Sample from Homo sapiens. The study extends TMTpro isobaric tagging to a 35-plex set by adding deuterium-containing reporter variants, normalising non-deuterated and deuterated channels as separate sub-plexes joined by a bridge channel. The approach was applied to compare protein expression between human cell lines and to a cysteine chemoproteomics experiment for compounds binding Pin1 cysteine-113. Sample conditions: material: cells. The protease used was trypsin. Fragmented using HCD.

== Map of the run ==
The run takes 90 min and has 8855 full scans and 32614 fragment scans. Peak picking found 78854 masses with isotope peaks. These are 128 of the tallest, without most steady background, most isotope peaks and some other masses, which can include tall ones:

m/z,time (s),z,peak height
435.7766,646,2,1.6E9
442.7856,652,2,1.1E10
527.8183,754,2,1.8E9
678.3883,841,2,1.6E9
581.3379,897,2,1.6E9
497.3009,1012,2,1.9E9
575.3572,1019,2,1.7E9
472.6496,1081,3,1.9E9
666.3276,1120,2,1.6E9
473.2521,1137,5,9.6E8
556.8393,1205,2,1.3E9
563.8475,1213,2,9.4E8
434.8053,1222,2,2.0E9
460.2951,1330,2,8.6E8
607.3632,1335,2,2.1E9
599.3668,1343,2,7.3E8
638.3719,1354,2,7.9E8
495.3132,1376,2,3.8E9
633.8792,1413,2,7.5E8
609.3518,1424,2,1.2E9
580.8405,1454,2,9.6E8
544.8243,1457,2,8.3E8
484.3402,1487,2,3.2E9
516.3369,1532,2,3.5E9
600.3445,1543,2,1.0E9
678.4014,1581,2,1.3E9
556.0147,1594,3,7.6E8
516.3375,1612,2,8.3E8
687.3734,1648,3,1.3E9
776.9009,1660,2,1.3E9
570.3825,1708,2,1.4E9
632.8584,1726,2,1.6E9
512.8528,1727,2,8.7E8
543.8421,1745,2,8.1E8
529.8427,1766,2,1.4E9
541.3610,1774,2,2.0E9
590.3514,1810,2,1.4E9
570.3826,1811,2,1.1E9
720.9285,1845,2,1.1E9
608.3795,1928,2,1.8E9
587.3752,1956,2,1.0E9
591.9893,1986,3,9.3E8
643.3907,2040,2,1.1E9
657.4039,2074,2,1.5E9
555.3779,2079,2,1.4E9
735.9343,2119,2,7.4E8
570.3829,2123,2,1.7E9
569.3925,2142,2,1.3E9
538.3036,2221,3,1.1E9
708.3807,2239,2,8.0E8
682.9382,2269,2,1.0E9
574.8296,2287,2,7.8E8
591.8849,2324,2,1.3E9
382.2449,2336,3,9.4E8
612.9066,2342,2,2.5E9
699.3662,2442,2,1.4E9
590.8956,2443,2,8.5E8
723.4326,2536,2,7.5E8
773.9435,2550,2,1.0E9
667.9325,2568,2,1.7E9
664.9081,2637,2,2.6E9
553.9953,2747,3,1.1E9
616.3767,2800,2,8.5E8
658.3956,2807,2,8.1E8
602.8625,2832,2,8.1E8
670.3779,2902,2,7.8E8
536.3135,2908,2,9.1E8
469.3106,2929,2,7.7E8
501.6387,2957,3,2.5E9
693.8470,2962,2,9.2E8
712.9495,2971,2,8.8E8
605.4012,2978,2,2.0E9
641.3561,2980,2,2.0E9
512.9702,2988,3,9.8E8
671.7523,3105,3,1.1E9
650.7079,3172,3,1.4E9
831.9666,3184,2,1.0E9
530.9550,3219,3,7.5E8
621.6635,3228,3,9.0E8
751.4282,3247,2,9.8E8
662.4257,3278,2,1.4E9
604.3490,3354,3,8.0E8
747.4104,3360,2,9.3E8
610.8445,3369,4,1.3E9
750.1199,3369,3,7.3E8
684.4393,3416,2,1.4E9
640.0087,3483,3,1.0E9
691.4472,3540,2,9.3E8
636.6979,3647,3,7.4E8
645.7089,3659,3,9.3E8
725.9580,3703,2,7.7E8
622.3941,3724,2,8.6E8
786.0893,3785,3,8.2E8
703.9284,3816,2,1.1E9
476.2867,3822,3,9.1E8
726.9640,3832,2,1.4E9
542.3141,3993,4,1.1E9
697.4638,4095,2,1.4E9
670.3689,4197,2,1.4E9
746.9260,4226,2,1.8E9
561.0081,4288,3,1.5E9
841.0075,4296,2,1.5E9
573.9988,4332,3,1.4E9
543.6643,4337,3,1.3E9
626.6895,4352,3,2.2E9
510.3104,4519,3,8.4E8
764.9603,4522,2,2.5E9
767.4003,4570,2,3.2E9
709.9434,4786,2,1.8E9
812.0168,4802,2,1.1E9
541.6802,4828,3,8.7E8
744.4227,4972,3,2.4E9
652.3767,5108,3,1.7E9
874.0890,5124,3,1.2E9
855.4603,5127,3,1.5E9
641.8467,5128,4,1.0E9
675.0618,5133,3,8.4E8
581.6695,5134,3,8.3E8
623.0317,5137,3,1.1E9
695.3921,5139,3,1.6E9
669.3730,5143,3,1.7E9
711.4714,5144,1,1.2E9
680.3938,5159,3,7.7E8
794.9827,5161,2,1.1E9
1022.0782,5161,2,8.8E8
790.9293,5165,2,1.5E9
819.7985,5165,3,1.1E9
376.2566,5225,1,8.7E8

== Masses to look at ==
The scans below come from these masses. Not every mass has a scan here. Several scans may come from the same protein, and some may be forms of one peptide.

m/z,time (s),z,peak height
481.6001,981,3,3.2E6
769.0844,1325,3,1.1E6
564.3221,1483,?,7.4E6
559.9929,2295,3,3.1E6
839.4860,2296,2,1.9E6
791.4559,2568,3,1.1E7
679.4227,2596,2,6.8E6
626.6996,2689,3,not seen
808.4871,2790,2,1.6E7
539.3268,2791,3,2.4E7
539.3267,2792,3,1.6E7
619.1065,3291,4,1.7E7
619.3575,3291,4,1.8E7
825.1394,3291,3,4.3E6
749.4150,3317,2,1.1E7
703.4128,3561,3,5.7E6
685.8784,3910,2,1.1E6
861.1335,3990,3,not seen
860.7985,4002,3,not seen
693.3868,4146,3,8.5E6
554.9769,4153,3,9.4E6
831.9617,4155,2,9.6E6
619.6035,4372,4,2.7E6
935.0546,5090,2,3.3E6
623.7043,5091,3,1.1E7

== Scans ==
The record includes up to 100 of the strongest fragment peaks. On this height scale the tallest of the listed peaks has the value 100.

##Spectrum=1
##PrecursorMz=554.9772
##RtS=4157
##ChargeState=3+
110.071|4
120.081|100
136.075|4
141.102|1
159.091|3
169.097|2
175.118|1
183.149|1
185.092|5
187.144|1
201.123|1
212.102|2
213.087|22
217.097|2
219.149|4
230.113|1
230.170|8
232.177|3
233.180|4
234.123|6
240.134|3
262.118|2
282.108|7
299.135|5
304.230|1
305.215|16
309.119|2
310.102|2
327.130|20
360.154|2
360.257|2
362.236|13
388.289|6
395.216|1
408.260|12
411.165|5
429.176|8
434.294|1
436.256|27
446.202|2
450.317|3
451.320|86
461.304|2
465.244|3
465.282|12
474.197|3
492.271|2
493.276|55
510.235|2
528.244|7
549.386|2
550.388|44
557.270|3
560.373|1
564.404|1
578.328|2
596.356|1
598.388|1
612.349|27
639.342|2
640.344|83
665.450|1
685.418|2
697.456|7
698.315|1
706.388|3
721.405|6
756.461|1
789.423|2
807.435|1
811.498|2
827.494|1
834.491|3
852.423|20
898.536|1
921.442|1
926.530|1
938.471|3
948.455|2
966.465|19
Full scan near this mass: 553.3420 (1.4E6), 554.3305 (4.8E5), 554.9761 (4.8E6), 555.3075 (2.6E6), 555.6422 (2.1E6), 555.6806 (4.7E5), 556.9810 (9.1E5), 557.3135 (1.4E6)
Labelled peaks: y1 (451.320), y2 (550.388), y3 (697.456), y4 (811.498), y5 (926.530), b1 (362.236), b2 (493.276), b3 (640.344), b5 (852.423), b6 (966.465), y1-NH3 (434.294), b6-H2O (948.455), a2 (465.282), a3 (612.349), a6 (938.471), internal PD-CO (185.092), internal PD (213.087), internal NF-CO (234.123), internal NF (262.118), internal PDN (327.130), internal FPD (360.154), internal FPDN (474.197), imm F (120.081), intact tag (305.215)
Match: (+304.21)-GMFPDNFVK(+304.21) - very strong
Source protein: CD2-associated protein (CD2AP, Q9Y5K6)

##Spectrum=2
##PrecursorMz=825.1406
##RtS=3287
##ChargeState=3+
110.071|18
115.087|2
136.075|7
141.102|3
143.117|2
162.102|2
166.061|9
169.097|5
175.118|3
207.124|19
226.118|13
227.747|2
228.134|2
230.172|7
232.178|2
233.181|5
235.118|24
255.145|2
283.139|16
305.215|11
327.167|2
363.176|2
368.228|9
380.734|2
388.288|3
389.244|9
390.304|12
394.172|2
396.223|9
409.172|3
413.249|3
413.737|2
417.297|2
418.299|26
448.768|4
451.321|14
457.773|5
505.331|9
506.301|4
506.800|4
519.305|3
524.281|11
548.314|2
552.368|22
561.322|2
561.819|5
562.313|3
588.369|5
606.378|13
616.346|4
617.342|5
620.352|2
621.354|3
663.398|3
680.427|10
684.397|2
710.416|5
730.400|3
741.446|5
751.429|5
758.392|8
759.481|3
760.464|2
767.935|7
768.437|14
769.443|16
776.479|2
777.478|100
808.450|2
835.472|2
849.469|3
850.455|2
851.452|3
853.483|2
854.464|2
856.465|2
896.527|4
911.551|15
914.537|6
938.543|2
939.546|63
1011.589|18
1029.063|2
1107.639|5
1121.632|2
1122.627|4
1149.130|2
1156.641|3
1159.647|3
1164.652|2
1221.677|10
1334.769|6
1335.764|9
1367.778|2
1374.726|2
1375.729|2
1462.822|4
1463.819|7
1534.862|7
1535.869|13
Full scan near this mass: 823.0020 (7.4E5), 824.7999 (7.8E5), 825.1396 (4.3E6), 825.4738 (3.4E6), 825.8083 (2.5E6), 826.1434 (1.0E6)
Labelled peaks: y1 (451.321), y2 (552.368), y3 (680.427), y4 (777.478), y4(2+) (389.244), y5 (914.537), y5(2+) (457.773), y6 (1011.589), y6(2+) (506.301), y12 (1534.862), y12(2+) (767.935), b1 (418.299), b2 (505.331), b3 (606.378), b4 (769.443), b6 (939.546), b8 (1107.639), b9 (1164.652), b10 (1221.677), b11 (1334.769), b12 (1462.822), y3-NH3 (663.398), y4-NH3(2+) (380.734), y5-H2O (896.527), y5-H2O(2+) (448.768), y7-H2O (1121.632), y7-NH3 (1122.627), y7-H2O(2+) (561.322), y7-NH3(2+) (561.819), b3-H2O (588.369), b4-H2O (751.429), b5-H2O (808.450), a1 (390.304), a4 (741.446), a6 (911.551), internal PA-CO (141.102), internal PA (169.097), internal PH-CO (207.124), internal QP (226.118), internal GGI (228.134), internal PH (235.118), internal PAGG (283.139), internal PQT (327.167), internal QPH (363.176), internal GIQP (396.223), internal STYG (409.172), internal PAGGIQ (524.281), imm H (110.071), imm Y (136.075), intact tag (305.215), y6(2+) M+1 (506.800), b11 M+1 (1335.764), b12 M+1 (1463.819), y12 M+1 (1535.869)
Match: (+304.21)-ISTYGLPAGGIQPHPQTK(+304.21) - very strong
Source protein: CD2-associated protein (CD2AP, Q9Y5K6)

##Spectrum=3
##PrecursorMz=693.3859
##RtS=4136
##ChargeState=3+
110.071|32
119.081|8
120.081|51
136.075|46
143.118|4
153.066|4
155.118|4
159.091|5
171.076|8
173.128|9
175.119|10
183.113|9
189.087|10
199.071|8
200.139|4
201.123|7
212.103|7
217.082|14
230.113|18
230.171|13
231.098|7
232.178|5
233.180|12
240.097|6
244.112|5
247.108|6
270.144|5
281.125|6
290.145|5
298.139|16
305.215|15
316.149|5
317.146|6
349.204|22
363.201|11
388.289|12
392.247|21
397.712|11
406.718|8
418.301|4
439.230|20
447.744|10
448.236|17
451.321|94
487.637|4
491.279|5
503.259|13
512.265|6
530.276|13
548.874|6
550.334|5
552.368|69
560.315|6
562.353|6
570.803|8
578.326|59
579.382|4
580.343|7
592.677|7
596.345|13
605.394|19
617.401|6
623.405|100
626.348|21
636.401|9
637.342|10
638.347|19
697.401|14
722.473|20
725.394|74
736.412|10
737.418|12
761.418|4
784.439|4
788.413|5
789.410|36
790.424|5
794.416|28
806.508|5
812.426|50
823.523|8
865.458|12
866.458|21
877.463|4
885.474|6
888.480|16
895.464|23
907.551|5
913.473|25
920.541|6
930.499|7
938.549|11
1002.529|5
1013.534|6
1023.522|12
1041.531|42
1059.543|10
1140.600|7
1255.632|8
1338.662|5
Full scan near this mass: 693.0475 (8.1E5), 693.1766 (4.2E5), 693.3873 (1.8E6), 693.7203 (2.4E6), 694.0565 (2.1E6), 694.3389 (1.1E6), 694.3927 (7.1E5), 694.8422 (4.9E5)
Labelled peaks: y1 (451.321), y2 (552.368), y3 (623.405), y4 (722.473), y5 (823.523), y6 (938.549), b1 (392.247), b2 (578.326), b3 (725.394), b4 (812.426), b5 (913.473), b6 (1041.531), b7 (1140.600), b8 (1255.632), y3-H2O (605.394), y6-H2O (920.541), b2-H2O (560.315), b4-H2O (794.416), b5-H2O (895.464), b6-H2O (1023.522), b9-H2O (1338.662), a2 (550.334), a3 (697.401), a5 (885.474), a6 (1013.534), internal ST-H2O (171.076), internal TV-CO (173.128), internal TV-H2O (183.113), internal ST (189.087), internal DT-H2O (199.071), internal TV (201.123), internal TQ-H2O (212.103), internal DT (217.082), internal TQ (230.113), internal VDT-H2O (298.139), internal VDT (316.149), internal STQ (317.146), imm F (120.081), imm W (159.091), intact tag (305.215)
Match: (+304.21)-SWFSTQVDTVATK(+304.21) - very strong
Source protein: Amino acid transporter heavy chain SLC3A2 (SLC3A2, P08195)

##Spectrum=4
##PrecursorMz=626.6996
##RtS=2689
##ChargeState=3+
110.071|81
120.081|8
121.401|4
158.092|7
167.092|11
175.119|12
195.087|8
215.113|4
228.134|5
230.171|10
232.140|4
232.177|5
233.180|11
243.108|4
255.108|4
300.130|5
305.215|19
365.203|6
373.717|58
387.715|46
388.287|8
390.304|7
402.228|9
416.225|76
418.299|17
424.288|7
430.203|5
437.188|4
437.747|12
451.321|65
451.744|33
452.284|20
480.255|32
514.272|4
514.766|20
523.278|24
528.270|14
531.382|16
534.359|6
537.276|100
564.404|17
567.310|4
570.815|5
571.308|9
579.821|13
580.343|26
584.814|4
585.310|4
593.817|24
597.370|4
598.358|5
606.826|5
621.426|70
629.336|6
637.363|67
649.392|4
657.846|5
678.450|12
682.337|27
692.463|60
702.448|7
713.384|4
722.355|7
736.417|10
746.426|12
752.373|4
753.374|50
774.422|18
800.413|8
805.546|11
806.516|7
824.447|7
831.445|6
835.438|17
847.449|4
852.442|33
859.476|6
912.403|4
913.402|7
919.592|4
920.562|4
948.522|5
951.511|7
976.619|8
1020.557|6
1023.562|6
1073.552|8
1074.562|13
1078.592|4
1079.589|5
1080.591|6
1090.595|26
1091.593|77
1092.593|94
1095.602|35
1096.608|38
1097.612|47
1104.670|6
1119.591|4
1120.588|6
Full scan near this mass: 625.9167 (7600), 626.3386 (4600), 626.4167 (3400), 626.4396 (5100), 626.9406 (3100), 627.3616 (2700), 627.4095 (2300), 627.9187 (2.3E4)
Labelled peaks: y1 (451.321), y2 (564.404), y3 (621.426), y4 (692.463), y5 (805.546), y6 (919.592), y7 (976.619), y9 (1104.670), b1 (452.284), b2 (580.343), b3 (637.363), b4 (774.422), b4(2+) (387.715), b5 (831.445), b5(2+) (416.225), b6(2+) (451.744), b7(2+) (480.255), b8 (1073.552), b8(2+) (537.276), b9(2+) (593.817), b10(2+) (629.336), b11(2+) (657.846), b8-H2O(2+) (528.270), b9-H2O(2+) (584.814), b9-NH3(2+) (585.310), a1 (424.288), a4 (746.426), internal GH-CO (167.092), internal GH (195.087), internal NL (228.134), internal AGN (243.108), internal GAGN (300.130), imm H (110.071), imm F (120.081), intact tag (305.215)
Match: (+304.21)-FQGHGAGNLAGLK(+304.21) - very strong
Source protein: Amino acid transporter heavy chain SLC3A2 (SLC3A2, P08195)

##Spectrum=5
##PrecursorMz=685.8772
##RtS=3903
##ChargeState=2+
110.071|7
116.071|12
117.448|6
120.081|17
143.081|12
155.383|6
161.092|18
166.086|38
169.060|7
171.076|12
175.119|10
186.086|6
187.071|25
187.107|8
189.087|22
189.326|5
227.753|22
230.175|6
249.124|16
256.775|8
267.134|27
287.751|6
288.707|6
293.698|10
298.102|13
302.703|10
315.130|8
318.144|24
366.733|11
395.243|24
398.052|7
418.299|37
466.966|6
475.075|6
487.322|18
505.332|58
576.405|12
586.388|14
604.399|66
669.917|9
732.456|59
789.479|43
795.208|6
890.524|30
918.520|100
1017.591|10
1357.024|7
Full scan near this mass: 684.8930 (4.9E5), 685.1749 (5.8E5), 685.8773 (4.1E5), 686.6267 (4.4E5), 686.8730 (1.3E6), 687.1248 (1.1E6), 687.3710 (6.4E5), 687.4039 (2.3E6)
Labelled peaks: y1 (166.086), y2 (267.134), b1 (418.299), b2 (505.332), b3 (604.399), b4 (732.456), b5 (789.479), b6 (918.520), b7 (1017.591), y2-H2O (249.124), b2-H2O (487.322), b3-H2O (586.388), a3 (576.405), a6 (890.524), internal ST-CO (161.092), internal GE-H2O (169.060), internal ST-H2O (171.076), internal QG (186.086), internal GE (187.071), internal SV (187.107), internal ST (189.087), internal QGE (315.130), imm F (120.081)
Match: (+304.21)-LSVQGEVSTF - very strong
Source protein: Malectin (MLEC, Q14165)

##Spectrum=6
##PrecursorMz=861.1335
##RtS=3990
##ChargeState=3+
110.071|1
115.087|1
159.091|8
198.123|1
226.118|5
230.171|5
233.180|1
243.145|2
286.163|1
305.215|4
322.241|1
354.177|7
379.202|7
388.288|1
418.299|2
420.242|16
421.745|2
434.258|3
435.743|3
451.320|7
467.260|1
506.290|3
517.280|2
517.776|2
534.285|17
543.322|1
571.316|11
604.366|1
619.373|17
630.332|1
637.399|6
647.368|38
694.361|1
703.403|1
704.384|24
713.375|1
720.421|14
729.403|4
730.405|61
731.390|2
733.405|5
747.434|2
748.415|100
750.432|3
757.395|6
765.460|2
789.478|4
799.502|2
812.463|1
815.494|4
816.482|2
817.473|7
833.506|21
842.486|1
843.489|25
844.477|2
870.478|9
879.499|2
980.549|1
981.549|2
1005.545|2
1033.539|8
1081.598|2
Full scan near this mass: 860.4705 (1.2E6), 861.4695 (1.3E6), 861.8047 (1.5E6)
Labelled peaks: y1 (451.320), y2 (637.399), y3 (765.460), y4 (879.499), y5 (980.549), y6 (1081.598), y13(2+) (1005.545), b1 (434.258), b2 (571.316), b2(2+) (286.163), b3 (757.395), b3(2+) (379.202), b4 (870.478), b4(2+) (435.743), b5 (1033.539), b5(2+) (517.280), a2 (543.322), a3 (729.403), a4 (842.486), imm H (110.071), imm W (159.091), intact tag (305.215), a3 M+1 (730.405), a4 M+1 (843.489), y5 M+1 (981.549)
Match: (+304.21)-EHWLYPQQITTNQWK(+304.21) at M+1 - strong
Source protein: tRNA wybutosine-synthesizing protein 2 homolog (TRMT12, Q53H54)

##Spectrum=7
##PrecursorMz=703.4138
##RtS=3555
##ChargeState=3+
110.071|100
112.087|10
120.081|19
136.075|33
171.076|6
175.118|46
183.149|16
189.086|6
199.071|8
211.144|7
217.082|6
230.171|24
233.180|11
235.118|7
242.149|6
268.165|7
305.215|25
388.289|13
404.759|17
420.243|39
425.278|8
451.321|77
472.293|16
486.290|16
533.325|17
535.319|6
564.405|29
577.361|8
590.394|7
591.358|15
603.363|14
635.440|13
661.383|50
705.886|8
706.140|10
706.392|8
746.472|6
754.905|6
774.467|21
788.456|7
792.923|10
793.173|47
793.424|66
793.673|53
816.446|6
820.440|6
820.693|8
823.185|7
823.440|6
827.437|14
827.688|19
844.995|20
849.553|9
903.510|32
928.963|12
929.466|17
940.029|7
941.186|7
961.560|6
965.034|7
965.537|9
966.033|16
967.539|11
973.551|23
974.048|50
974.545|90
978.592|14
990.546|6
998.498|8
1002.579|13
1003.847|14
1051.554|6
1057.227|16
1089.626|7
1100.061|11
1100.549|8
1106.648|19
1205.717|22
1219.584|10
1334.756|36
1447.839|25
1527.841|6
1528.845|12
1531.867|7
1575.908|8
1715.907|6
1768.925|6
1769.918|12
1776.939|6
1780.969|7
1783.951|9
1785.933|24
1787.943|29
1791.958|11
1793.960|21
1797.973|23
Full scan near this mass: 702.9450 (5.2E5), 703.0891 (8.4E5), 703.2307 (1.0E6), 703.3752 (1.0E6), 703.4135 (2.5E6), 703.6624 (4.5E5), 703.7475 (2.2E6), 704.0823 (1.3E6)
Labelled peaks: y1 (175.118), y4 (849.553), y4(2+) (425.278), y5 (978.592), y6 (1106.648), y7 (1205.717), y7(2+) (603.363), y8 (1334.756), y9 (1447.839), y10 (1575.908), y10(2+) (788.456), y11(2+) (844.995), b1 (420.243), b2 (533.325), b3 (661.383), b4 (774.467), b5 (903.510), b6 (1002.579), y2-NH3 (590.394), y5-NH3 (961.560), y6-NH3 (1089.626), a4 (746.472), imm R-NH3 (112.087), intact tag (305.215)
Match: (+304.21)-DLQIEVQEELK(+304.21)R - very strong
Source protein: Nucleosome-remodeling factor subunit BPTF (BPTF, Q12830)

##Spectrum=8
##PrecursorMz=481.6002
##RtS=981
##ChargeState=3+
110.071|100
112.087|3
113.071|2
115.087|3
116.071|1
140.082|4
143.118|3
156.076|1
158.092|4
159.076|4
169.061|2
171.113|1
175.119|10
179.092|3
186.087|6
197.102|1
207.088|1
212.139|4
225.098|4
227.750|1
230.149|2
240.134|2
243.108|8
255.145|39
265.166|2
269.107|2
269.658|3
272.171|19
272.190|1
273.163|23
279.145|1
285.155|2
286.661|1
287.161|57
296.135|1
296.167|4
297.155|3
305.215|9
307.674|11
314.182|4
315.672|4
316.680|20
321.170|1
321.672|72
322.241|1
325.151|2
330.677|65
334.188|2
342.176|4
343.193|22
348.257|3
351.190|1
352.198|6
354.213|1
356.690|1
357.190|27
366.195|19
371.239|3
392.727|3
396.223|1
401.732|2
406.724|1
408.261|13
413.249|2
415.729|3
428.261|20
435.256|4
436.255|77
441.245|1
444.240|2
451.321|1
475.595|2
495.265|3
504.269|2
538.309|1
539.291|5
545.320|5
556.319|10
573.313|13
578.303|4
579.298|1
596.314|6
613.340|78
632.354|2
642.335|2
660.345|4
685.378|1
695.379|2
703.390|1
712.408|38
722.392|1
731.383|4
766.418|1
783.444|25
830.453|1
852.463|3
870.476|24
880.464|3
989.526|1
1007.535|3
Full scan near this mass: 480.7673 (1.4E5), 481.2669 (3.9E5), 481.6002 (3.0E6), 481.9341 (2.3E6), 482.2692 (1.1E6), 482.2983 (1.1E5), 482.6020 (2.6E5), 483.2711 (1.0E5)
Labelled peaks: y1 (175.119), y2 (272.171), y3 (371.239), y4 (428.261), y5 (556.319), y6 (613.340), y7 (712.408), y8 (783.444), y9 (870.476), y10 (1007.535), y10(2+) (504.269), b1 (436.255), b2 (573.313), b2(2+) (287.161), b3 (660.345), b3(2+) (330.677), b4 (731.383), b4(2+) (366.195), b5 (830.453), b5(2+) (415.729), b6(2+) (444.240), y1-NH3 (158.092), y2-NH3 (255.145), y3-NH3 (354.213), y5-NH3 (539.291), y6-NH3 (596.314), y7-NH3 (695.379), y8-NH3 (766.418), y9-H2O (852.463), y10-H2O (989.526), y10-H2O(2+) (495.265), b3-H2O (642.335), b3-H2O(2+) (321.672), b4-H2O(2+) (357.190), b5-H2O(2+) (406.724), a1 (408.261), a2 (545.320), a3 (632.354), a4 (703.390), prec-H2O(3+) (475.595), internal AV-CO (143.118), internal SA (159.076), internal AV (171.113), internal GQ (186.087), internal HS-CO (197.102), internal HS-H2O (207.088), internal HS (225.098), internal GQG (243.108), internal VGQ (285.155), internal HSA (296.135), internal VGQG (342.176), imm H (110.071), imm R-NH3 (112.087), intact tag (305.215)
Match: (+304.21)-MHSAVGQGVPR - very strong
Source protein: TBC1 domain family member 1 (TBC1D1, Q86TI0)

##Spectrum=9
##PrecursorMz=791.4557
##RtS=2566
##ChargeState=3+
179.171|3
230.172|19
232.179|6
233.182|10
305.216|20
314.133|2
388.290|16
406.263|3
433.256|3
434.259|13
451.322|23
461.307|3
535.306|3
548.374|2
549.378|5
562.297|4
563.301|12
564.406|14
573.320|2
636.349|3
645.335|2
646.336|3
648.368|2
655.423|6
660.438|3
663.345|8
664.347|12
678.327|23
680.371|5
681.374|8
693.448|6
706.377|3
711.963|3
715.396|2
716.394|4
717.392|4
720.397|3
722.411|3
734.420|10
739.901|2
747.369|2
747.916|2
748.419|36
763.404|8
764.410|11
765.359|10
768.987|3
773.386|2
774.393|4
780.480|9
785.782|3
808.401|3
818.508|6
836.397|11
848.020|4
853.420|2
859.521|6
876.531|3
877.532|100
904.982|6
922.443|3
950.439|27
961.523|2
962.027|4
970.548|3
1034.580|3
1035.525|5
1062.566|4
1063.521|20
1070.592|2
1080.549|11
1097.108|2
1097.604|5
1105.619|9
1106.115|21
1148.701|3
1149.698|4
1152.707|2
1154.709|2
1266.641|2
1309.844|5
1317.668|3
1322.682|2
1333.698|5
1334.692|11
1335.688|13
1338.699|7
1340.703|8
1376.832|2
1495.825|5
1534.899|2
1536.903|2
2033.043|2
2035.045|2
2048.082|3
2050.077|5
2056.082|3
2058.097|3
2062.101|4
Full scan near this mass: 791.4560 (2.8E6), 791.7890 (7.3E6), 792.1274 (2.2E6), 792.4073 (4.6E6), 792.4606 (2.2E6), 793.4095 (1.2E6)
Labelled peaks: y1 (451.322), y2 (564.406), y3 (693.448), y4 (780.480), y5 (877.532), y6 (1309.844), y6(2+) (655.423), y7(2+) (711.963), y8(2+) (768.987), y10(2+) (848.020), b1 (434.259), b2 (563.301), b3 (678.327), b4 (765.359), b5 (836.397), b6 (950.439), b7 (1063.521), b8 (1495.825), b8(2+) (748.419), b11(2+) (904.982), b12(2+) (961.523), y5-H2O (859.521), b8-NH3(2+) (739.901), a1 (406.263), a2 (535.306), a5 (808.401), a6 (922.443), a7 (1035.525), prec-NH3(3+) (785.782), internal PSE (314.133), internal NLK(+304.21) (660.438), intact tag (305.216), b12(2+) M+1 (962.027)
Match: (+304.21)-EEDSANLK(+304.21)PSELK(+304.21) - very strong
Source protein: CD2-associated protein (CD2AP, Q9Y5K6)

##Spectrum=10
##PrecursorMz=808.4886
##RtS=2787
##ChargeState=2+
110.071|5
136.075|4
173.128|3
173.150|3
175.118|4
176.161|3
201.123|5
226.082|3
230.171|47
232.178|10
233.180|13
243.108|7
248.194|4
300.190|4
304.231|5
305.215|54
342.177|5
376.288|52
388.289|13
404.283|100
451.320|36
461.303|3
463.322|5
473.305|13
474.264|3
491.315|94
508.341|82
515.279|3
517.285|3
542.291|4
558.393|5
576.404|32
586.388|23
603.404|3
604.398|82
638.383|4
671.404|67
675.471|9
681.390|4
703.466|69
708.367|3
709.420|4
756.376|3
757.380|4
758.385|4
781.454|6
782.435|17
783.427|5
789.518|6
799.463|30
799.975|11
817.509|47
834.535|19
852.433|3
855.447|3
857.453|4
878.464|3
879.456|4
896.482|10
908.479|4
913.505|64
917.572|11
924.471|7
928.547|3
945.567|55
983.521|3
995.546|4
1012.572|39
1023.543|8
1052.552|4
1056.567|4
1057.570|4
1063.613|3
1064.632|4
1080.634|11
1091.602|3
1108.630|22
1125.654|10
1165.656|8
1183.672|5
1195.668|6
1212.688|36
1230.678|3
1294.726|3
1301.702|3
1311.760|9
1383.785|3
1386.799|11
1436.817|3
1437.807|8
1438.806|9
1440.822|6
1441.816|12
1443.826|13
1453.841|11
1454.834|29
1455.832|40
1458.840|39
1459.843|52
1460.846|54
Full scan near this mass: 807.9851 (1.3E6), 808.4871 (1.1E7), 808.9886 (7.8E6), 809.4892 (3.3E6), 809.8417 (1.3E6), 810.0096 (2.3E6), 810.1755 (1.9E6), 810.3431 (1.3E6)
Labelled peaks: y1 (451.320), y2 (508.341), y3 (671.404), y4 (799.463), y5 (913.505), y6 (1012.572), y7 (1125.654), y8 (1212.688), b1 (404.283), b2 (491.315), b3 (604.398), b4 (703.466), b5 (817.509), b6 (945.567), b7 (1108.630), b8 (1165.656), y4-H2O (781.454), y4-NH3 (782.435), y5-NH3 (896.482), y6-NH3 (995.546), y8-NH3 (1195.668), b2-H2O (473.305), b3-H2O (586.388), b6-NH3 (928.547), b7-NH3 (1091.602), a1 (376.288), a2 (463.322), a3 (576.404), a4 (675.471), a5 (789.518), a6 (917.572), a7 (1080.634), prec-NH3(2+) (799.975), internal SI-CO (173.128), internal SI (201.123), internal NQ (243.108), internal SIV (300.190), internal VNQ (342.177), imm Y (136.075), intact tag (305.215)
Match: (+304.21)-VSIVNQYGK(+304.21) - very strong
Source protein: RNA exonuclease 4 (REXO4, Q9GZR2)

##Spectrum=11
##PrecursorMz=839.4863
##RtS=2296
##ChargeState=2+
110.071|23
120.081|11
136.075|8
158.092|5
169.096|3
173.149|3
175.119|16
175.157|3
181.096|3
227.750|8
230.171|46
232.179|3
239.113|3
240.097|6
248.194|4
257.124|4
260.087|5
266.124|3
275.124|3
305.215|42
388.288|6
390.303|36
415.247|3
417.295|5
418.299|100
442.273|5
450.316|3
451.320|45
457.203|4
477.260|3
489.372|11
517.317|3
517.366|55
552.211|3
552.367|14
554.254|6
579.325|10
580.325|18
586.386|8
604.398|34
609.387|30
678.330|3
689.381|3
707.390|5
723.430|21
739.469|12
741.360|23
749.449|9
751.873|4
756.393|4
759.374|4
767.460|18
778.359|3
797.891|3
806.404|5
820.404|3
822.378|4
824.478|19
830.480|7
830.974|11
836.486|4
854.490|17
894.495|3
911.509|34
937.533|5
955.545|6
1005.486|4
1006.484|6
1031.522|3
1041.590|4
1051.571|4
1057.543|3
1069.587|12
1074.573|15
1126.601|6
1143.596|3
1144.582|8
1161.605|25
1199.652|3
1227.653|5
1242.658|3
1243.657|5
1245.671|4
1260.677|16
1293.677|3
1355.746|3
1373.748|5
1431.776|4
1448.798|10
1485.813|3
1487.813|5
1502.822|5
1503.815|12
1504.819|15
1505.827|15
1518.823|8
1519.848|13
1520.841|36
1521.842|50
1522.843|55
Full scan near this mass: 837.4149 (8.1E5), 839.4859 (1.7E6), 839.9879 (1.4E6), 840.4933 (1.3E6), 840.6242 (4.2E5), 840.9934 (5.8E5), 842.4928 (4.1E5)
Labelled peaks: y1 (451.320), y2 (552.367), y3 (609.387), y4 (723.430), y5 (824.478), y6 (911.509), y7 (1074.573), y8 (1161.605), y9 (1260.677), b1 (418.299), b2 (517.366), b3 (604.398), b4 (767.460), b5 (854.490), b6 (955.545), b7 (1069.587), b8 (1126.601), b9 (1227.653), y7-NH3 (1057.543), y8-H2O (1143.596), y8-NH3 (1144.582), y9-H2O (1242.658), y9-NH3 (1243.657), b3-H2O (586.386), b4-H2O (749.449), b5-H2O (836.486), b6-H2O (937.533), b7-H2O (1051.571), a1 (390.303), a2 (489.372), a4 (739.469), a7 (1041.590), a9 (1199.652), prec-H2O(2+) (830.480), prec-NH3(2+) (830.974), imm Y (136.075), intact tag (305.215)
Match: (+304.21)-LVSYSTNGTK(+304.21) - very strong
Source protein: NAD(+) hydrolase SARM1 (SARM1, Q6SZW1)

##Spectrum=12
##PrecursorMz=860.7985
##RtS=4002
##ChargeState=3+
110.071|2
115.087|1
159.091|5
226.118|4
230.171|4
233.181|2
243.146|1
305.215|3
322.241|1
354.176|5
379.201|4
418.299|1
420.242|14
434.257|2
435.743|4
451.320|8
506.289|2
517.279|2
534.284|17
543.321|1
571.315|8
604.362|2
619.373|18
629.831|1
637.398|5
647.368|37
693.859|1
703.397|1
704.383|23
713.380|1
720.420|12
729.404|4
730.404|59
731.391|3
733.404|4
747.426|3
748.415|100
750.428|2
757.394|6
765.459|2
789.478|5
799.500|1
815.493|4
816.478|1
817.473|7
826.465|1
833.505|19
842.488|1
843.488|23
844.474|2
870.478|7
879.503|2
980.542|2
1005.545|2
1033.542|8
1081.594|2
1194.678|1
Labelled peaks: y1 (451.320), y2 (637.398), y3 (765.459), y4 (879.503), y5 (980.542), y6 (1081.594), y7 (1194.678), y13(2+) (1005.545), b1 (434.257), b2 (571.315), b3 (757.394), b3(2+) (379.201), b4 (870.478), b4(2+) (435.743), b5 (1033.542), b5(2+) (517.279), b7(2+) (629.831), b8(2+) (693.859), a2 (543.321), a3 (729.404), a4 (842.488), imm H (110.071), imm W (159.091), intact tag (305.215)
Match: (+304.21)-EHWLYPQQITTNQWK(+304.21) - very strong
Source protein: tRNA wybutosine-synthesizing protein 2 homolog (TRMT12, Q53H54)

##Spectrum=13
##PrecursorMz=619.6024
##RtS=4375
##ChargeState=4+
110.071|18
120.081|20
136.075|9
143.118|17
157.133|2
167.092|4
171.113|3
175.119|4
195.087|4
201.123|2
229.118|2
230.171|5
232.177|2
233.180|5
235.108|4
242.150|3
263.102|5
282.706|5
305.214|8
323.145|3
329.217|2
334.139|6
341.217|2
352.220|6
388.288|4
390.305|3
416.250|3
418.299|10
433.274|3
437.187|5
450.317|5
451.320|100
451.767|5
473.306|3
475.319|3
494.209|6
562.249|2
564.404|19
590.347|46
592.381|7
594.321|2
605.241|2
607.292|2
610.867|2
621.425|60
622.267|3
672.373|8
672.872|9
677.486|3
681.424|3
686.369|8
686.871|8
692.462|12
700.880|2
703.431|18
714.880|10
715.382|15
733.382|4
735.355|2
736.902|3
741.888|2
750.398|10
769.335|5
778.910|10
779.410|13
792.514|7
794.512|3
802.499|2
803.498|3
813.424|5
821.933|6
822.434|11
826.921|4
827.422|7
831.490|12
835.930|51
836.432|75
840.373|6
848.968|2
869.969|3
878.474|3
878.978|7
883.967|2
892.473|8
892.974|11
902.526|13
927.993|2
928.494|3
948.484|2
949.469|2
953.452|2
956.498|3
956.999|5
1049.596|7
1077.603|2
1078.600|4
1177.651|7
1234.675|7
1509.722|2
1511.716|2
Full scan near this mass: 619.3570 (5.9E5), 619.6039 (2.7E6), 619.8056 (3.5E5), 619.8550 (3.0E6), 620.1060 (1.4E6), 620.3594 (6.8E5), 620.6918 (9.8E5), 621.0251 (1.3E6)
Compared with scan 4, the neutral mass is about 597.30 Da heavier. The peaks in common include that scan's y1, y2, y3 and y4. Shifted by that mass, divided by the ion's charge: scan 4's b1 to 1049.596 (b7 here), b2 to 1177.651 (b8 here), b3 to 1234.675 (b9 here), b4(2+) to 686.369 (b10(2+) here), b5(2+) to 714.880 (b11(2+) here).
Labelled peaks: y1 (451.320), y2 (564.404), y2(2+) (282.706), y3 (621.425), y4 (692.462), b1 (418.299), b2 (475.319), b3 (590.347), b4 (703.431), b5 (831.490), b6 (902.526), b7 (1049.596), b8 (1177.651), b9 (1234.675), b10(2+) (686.369), b11(2+) (714.880), b12(2+) (750.398), b13(2+) (778.910), b14(2+) (835.930), b15(2+) (892.473), b16(2+) (927.993), b17(2+) (956.498), y15-NH3(2+) (878.474), b12-NH3(2+) (741.888), b14-H2O(2+) (826.921), b14-NH3(2+) (827.422), b15-NH3(2+) (883.967), a1 (390.305), a5 (803.498), internal GL-CO (143.118), internal GH-CO (167.092), internal GL (171.113), internal GH (195.087), internal DL-CO (201.123), internal DL (229.118), internal LQ (242.150), internal QGH (323.145), imm H (110.071), imm F (120.081), intact tag (305.214), b10(2+) M+1 (686.871), b11(2+) M+1 (715.382), b13(2+) M+1 (779.410), b14(2+) M+1 (836.432), b15(2+) M+1 (892.974), b16(2+) M+1 (928.494), b17(2+) M+1 (956.999)
Match: (+304.21)-IGDLQAFQGHGAGNLAGLK(+304.21) - very strong
Source protein: Amino acid transporter heavy chain SLC3A2 (SLC3A2, P08195)

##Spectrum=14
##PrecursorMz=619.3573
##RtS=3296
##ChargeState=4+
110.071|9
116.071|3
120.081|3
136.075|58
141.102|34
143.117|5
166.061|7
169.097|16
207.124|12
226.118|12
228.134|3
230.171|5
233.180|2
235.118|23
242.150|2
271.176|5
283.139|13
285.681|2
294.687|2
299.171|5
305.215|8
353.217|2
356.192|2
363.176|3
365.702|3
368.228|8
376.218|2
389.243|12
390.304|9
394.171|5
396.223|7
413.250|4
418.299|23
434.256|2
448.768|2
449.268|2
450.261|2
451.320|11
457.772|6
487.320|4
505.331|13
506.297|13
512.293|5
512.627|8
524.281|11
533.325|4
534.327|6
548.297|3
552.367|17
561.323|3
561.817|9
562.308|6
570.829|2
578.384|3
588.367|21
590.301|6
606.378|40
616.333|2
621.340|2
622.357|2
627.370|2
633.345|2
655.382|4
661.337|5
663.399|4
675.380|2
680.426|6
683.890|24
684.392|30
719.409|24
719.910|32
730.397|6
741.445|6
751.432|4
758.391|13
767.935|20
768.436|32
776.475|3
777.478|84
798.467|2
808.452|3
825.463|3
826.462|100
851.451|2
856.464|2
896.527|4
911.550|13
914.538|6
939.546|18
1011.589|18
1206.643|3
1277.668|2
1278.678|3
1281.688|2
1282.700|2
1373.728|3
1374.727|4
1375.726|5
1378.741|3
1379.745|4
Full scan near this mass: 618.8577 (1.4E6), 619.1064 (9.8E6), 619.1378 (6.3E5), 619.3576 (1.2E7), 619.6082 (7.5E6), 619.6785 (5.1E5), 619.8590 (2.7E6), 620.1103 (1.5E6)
Labelled peaks: y1 (451.320), y2 (552.367), y3 (680.426), y4 (777.478), y4(2+) (389.243), y5 (914.538), y5(2+) (457.772), y6 (1011.589), y6(2+) (506.297), y9(2+) (655.382), y10(2+) (683.890), y11(2+) (719.409), y12(2+) (767.935), y12(3+) (512.293), b1 (418.299), b2 (505.331), b3 (606.378), b5 (826.462), b6 (939.546), y3-NH3 (663.399), y5-H2O (896.527), y5-H2O(2+) (448.768), y7-H2O(2+) (561.323), y7-NH3(2+) (561.817), y10-NH3(2+) (675.380), b2-H2O (487.320), b3-H2O (588.367), b4-H2O (751.432), b5-H2O (808.452), a1 (390.304), a3 (578.384), a5 (798.467), a6 (911.550), internal PA-CO (141.102), internal PA (169.097), internal PH-CO (207.124), internal QP (226.118), internal GGI (228.134), internal PH (235.118), internal IQ (242.150), internal PAGG (283.139), internal GIQ (299.171), internal GGIQ (356.192), internal QPH (363.176), internal GIQP (396.223), internal PAGGIQ (524.281), imm H (110.071), imm Y (136.075), intact tag (305.215), y5-H2O(2+) M+1 (449.268), y12(3+) M+1 (512.627), y10(2+) M+1 (684.392), y11(2+) M+1 (719.910), y12(2+) M+1 (768.436)
Match: (+304.21)-ISTYGLPAGGIQPHPQTK(+304.21) at M+1 - very strong
Source protein: CD2-associated protein (CD2AP, Q9Y5K6)

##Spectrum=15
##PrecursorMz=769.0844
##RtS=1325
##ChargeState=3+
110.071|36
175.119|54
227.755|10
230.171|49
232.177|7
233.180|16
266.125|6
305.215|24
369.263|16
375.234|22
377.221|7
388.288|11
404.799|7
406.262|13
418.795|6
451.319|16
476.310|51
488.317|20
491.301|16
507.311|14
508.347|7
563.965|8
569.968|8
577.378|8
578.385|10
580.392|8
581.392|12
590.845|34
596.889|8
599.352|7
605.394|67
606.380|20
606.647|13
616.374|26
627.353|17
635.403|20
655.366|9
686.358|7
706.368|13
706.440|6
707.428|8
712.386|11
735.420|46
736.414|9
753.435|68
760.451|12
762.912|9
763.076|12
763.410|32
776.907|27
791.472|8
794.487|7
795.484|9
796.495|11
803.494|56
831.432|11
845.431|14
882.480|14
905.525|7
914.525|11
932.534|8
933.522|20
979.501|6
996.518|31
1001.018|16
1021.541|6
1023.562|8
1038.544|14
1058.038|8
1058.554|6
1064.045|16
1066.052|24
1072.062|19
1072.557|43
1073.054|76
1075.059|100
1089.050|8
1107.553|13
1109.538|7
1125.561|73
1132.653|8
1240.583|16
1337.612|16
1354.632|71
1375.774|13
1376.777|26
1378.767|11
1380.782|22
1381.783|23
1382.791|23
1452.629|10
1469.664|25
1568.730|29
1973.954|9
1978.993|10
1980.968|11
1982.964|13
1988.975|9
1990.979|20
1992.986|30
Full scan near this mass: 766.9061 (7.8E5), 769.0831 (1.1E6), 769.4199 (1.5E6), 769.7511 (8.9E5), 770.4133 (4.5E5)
Labelled peaks: y1 (175.119), y3 (375.234), y4 (488.317), y5 (616.374), y6 (753.435), y6(2+) (377.221), y7 (882.480), y8 (996.518), y9 (1125.561), y10 (1240.583), y11 (1354.632), y12 (1469.664), y13 (1568.730), b1(2+) (369.263), b2(2+) (418.795), b3(2+) (476.310), b5(2+) (590.845), b6(2+) (655.366), b7(2+) (712.386), b8(2+) (776.907), b9(2+) (845.431), b13(2+) (1066.052), y5-NH3 (599.352), y6-H2O (735.420), y6-NH3 (736.414), y8-NH3 (979.501), y9-H2O (1107.553), y11-NH3 (1337.612), y12-NH3 (1452.629), b12-NH3(2+) (1001.018), prec-H2O(3+) (763.076), prec-NH3(3+) (763.410), internal HQ (266.125), imm H (110.071), intact tag (305.215)
Match: (+304.21)-K(+304.21)VDNDENEHQLSLR - very strong
Source protein: Nucleophosmin (NPM1, P06748)

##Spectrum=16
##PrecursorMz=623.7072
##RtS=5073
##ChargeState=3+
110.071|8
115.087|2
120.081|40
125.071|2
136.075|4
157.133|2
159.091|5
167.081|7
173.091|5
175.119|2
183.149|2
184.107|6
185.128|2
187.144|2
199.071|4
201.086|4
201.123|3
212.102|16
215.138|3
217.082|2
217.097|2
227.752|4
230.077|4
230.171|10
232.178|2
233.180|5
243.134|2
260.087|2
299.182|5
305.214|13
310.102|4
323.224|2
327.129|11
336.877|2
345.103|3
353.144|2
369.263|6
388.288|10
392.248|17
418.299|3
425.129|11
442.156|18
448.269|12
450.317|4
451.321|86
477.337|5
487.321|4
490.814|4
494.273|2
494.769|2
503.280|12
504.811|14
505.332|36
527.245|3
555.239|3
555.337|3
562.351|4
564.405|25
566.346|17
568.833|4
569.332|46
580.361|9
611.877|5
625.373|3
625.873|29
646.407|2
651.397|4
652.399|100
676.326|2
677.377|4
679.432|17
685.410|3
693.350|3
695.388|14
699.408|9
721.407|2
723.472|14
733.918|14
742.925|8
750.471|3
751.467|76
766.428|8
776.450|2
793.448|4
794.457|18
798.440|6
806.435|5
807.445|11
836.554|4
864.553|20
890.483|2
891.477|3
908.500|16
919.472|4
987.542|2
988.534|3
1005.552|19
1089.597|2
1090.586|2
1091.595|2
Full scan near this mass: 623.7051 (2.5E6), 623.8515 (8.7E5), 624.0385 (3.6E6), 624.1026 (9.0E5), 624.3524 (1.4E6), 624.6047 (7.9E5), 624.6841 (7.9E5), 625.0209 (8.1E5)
Labelled peaks: y1 (451.321), y2 (564.405), y3 (679.432), y4 (794.457), y5 (908.500), y6 (1005.552), y6(2+) (503.280), b1 (392.248), b2 (505.332), b3 (652.399), b4 (751.467), b5 (864.553), y4-H2O (776.450), y5-H2O (890.483), y5-NH3 (891.477), y6-H2O (987.542), y6-NH3 (988.534), y6-H2O(2+) (494.273), y6-NH3(2+) (494.769), b2-H2O (487.321), a2 (477.337), a4 (723.472), a5 (836.554), internal PN-CO (184.107), internal PN (212.102), internal ND (230.077), internal PND (327.129), internal NDD (345.103), internal PNDD (442.156), internal PNDDL (555.239), imm F (120.081), intact tag (305.214)
Match: (+304.21)-SIFVLPNDDLK(+304.21) - very strong
Source protein: Nucleosome-remodeling factor subunit BPTF (BPTF, Q12830)

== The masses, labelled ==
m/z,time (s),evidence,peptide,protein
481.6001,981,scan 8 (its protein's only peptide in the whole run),(+304.21)-MHSAVGQGVPR,TBC1D1 (rests on one peptide)
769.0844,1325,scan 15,(+304.21)-K(+304.21)VDNDENEHQLSLR,NPM1
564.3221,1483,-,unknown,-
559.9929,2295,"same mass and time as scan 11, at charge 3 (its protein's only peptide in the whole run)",(+304.21)-LVSYSTNGTK(+304.21),SARM1 (rests on one peptide)
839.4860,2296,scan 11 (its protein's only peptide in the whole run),(+304.21)-LVSYSTNGTK(+304.21),SARM1 (rests on one peptide)
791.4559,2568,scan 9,(+304.21)-EEDSANLK(+304.21)PSELK(+304.21),CD2AP
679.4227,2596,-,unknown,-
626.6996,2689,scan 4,(+304.21)-FQGHGAGNLAGLK(+304.21),SLC3A2
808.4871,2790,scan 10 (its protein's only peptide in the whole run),(+304.21)-VSIVNQYGK(+304.21),REXO4 (rests on one peptide)
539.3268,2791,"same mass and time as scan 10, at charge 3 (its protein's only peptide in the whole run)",(+304.21)-VSIVNQYGK(+304.21),REXO4 (rests on one peptide)
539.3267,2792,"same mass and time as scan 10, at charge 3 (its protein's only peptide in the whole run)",(+304.21)-VSIVNQYGK(+304.21),REXO4 (rests on one peptide)
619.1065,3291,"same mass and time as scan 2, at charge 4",(+304.21)-ISTYGLPAGGIQPHPQTK(+304.21),CD2AP
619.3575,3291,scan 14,(+304.21)-ISTYGLPAGGIQPHPQTK(+304.21) at M+1,CD2AP
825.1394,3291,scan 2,(+304.21)-ISTYGLPAGGIQPHPQTK(+304.21),CD2AP
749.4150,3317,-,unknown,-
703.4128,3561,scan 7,(+304.21)-DLQIEVQEELK(+304.21)R,BPTF
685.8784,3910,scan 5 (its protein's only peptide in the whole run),(+304.21)-LSVQGEVSTF,MLEC (rests on one peptide)
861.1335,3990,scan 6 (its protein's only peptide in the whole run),(+304.21)-EHWLYPQQITTNQWK(+304.21) at M+1,TRMT12 (rests on one peptide)
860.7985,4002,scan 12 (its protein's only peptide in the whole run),(+304.21)-EHWLYPQQITTNQWK(+304.21),TRMT12 (rests on one peptide)
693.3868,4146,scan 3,(+304.21)-SWFSTQVDTVATK(+304.21),SLC3A2
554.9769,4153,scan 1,(+304.21)-GMFPDNFVK(+304.21),CD2AP
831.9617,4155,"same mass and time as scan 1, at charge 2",(+304.21)-GMFPDNFVK(+304.21),CD2AP
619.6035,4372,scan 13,(+304.21)-IGDLQAFQGHGAGNLAGLK(+304.21),SLC3A2
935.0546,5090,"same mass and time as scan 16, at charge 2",(+304.21)-SIFVLPNDDLK(+304.21),BPTF
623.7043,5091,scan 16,(+304.21)-SIFVLPNDDLK(+304.21),BPTF

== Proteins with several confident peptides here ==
- Scans 1, 2, 9 and 14: 3 peptides of CD2-associated protein (CD2AP, Q9Y5K6). These scans cover residues 47-55, 85-102 and 524-536 of its 639 residues.
- Scans 3, 4 and 13: 3 peptides of Amino acid transporter heavy chain SLC3A2 (SLC3A2, P08195). These scans cover residues 227-245 and 317-329 of its 630 residues.
- Scans 7 and 16: 2 peptides of Nucleosome-remodeling factor subunit BPTF (BPTF, Q12830). These scans cover residues 1845-1855 and 2762-2773 of its 3046 residues.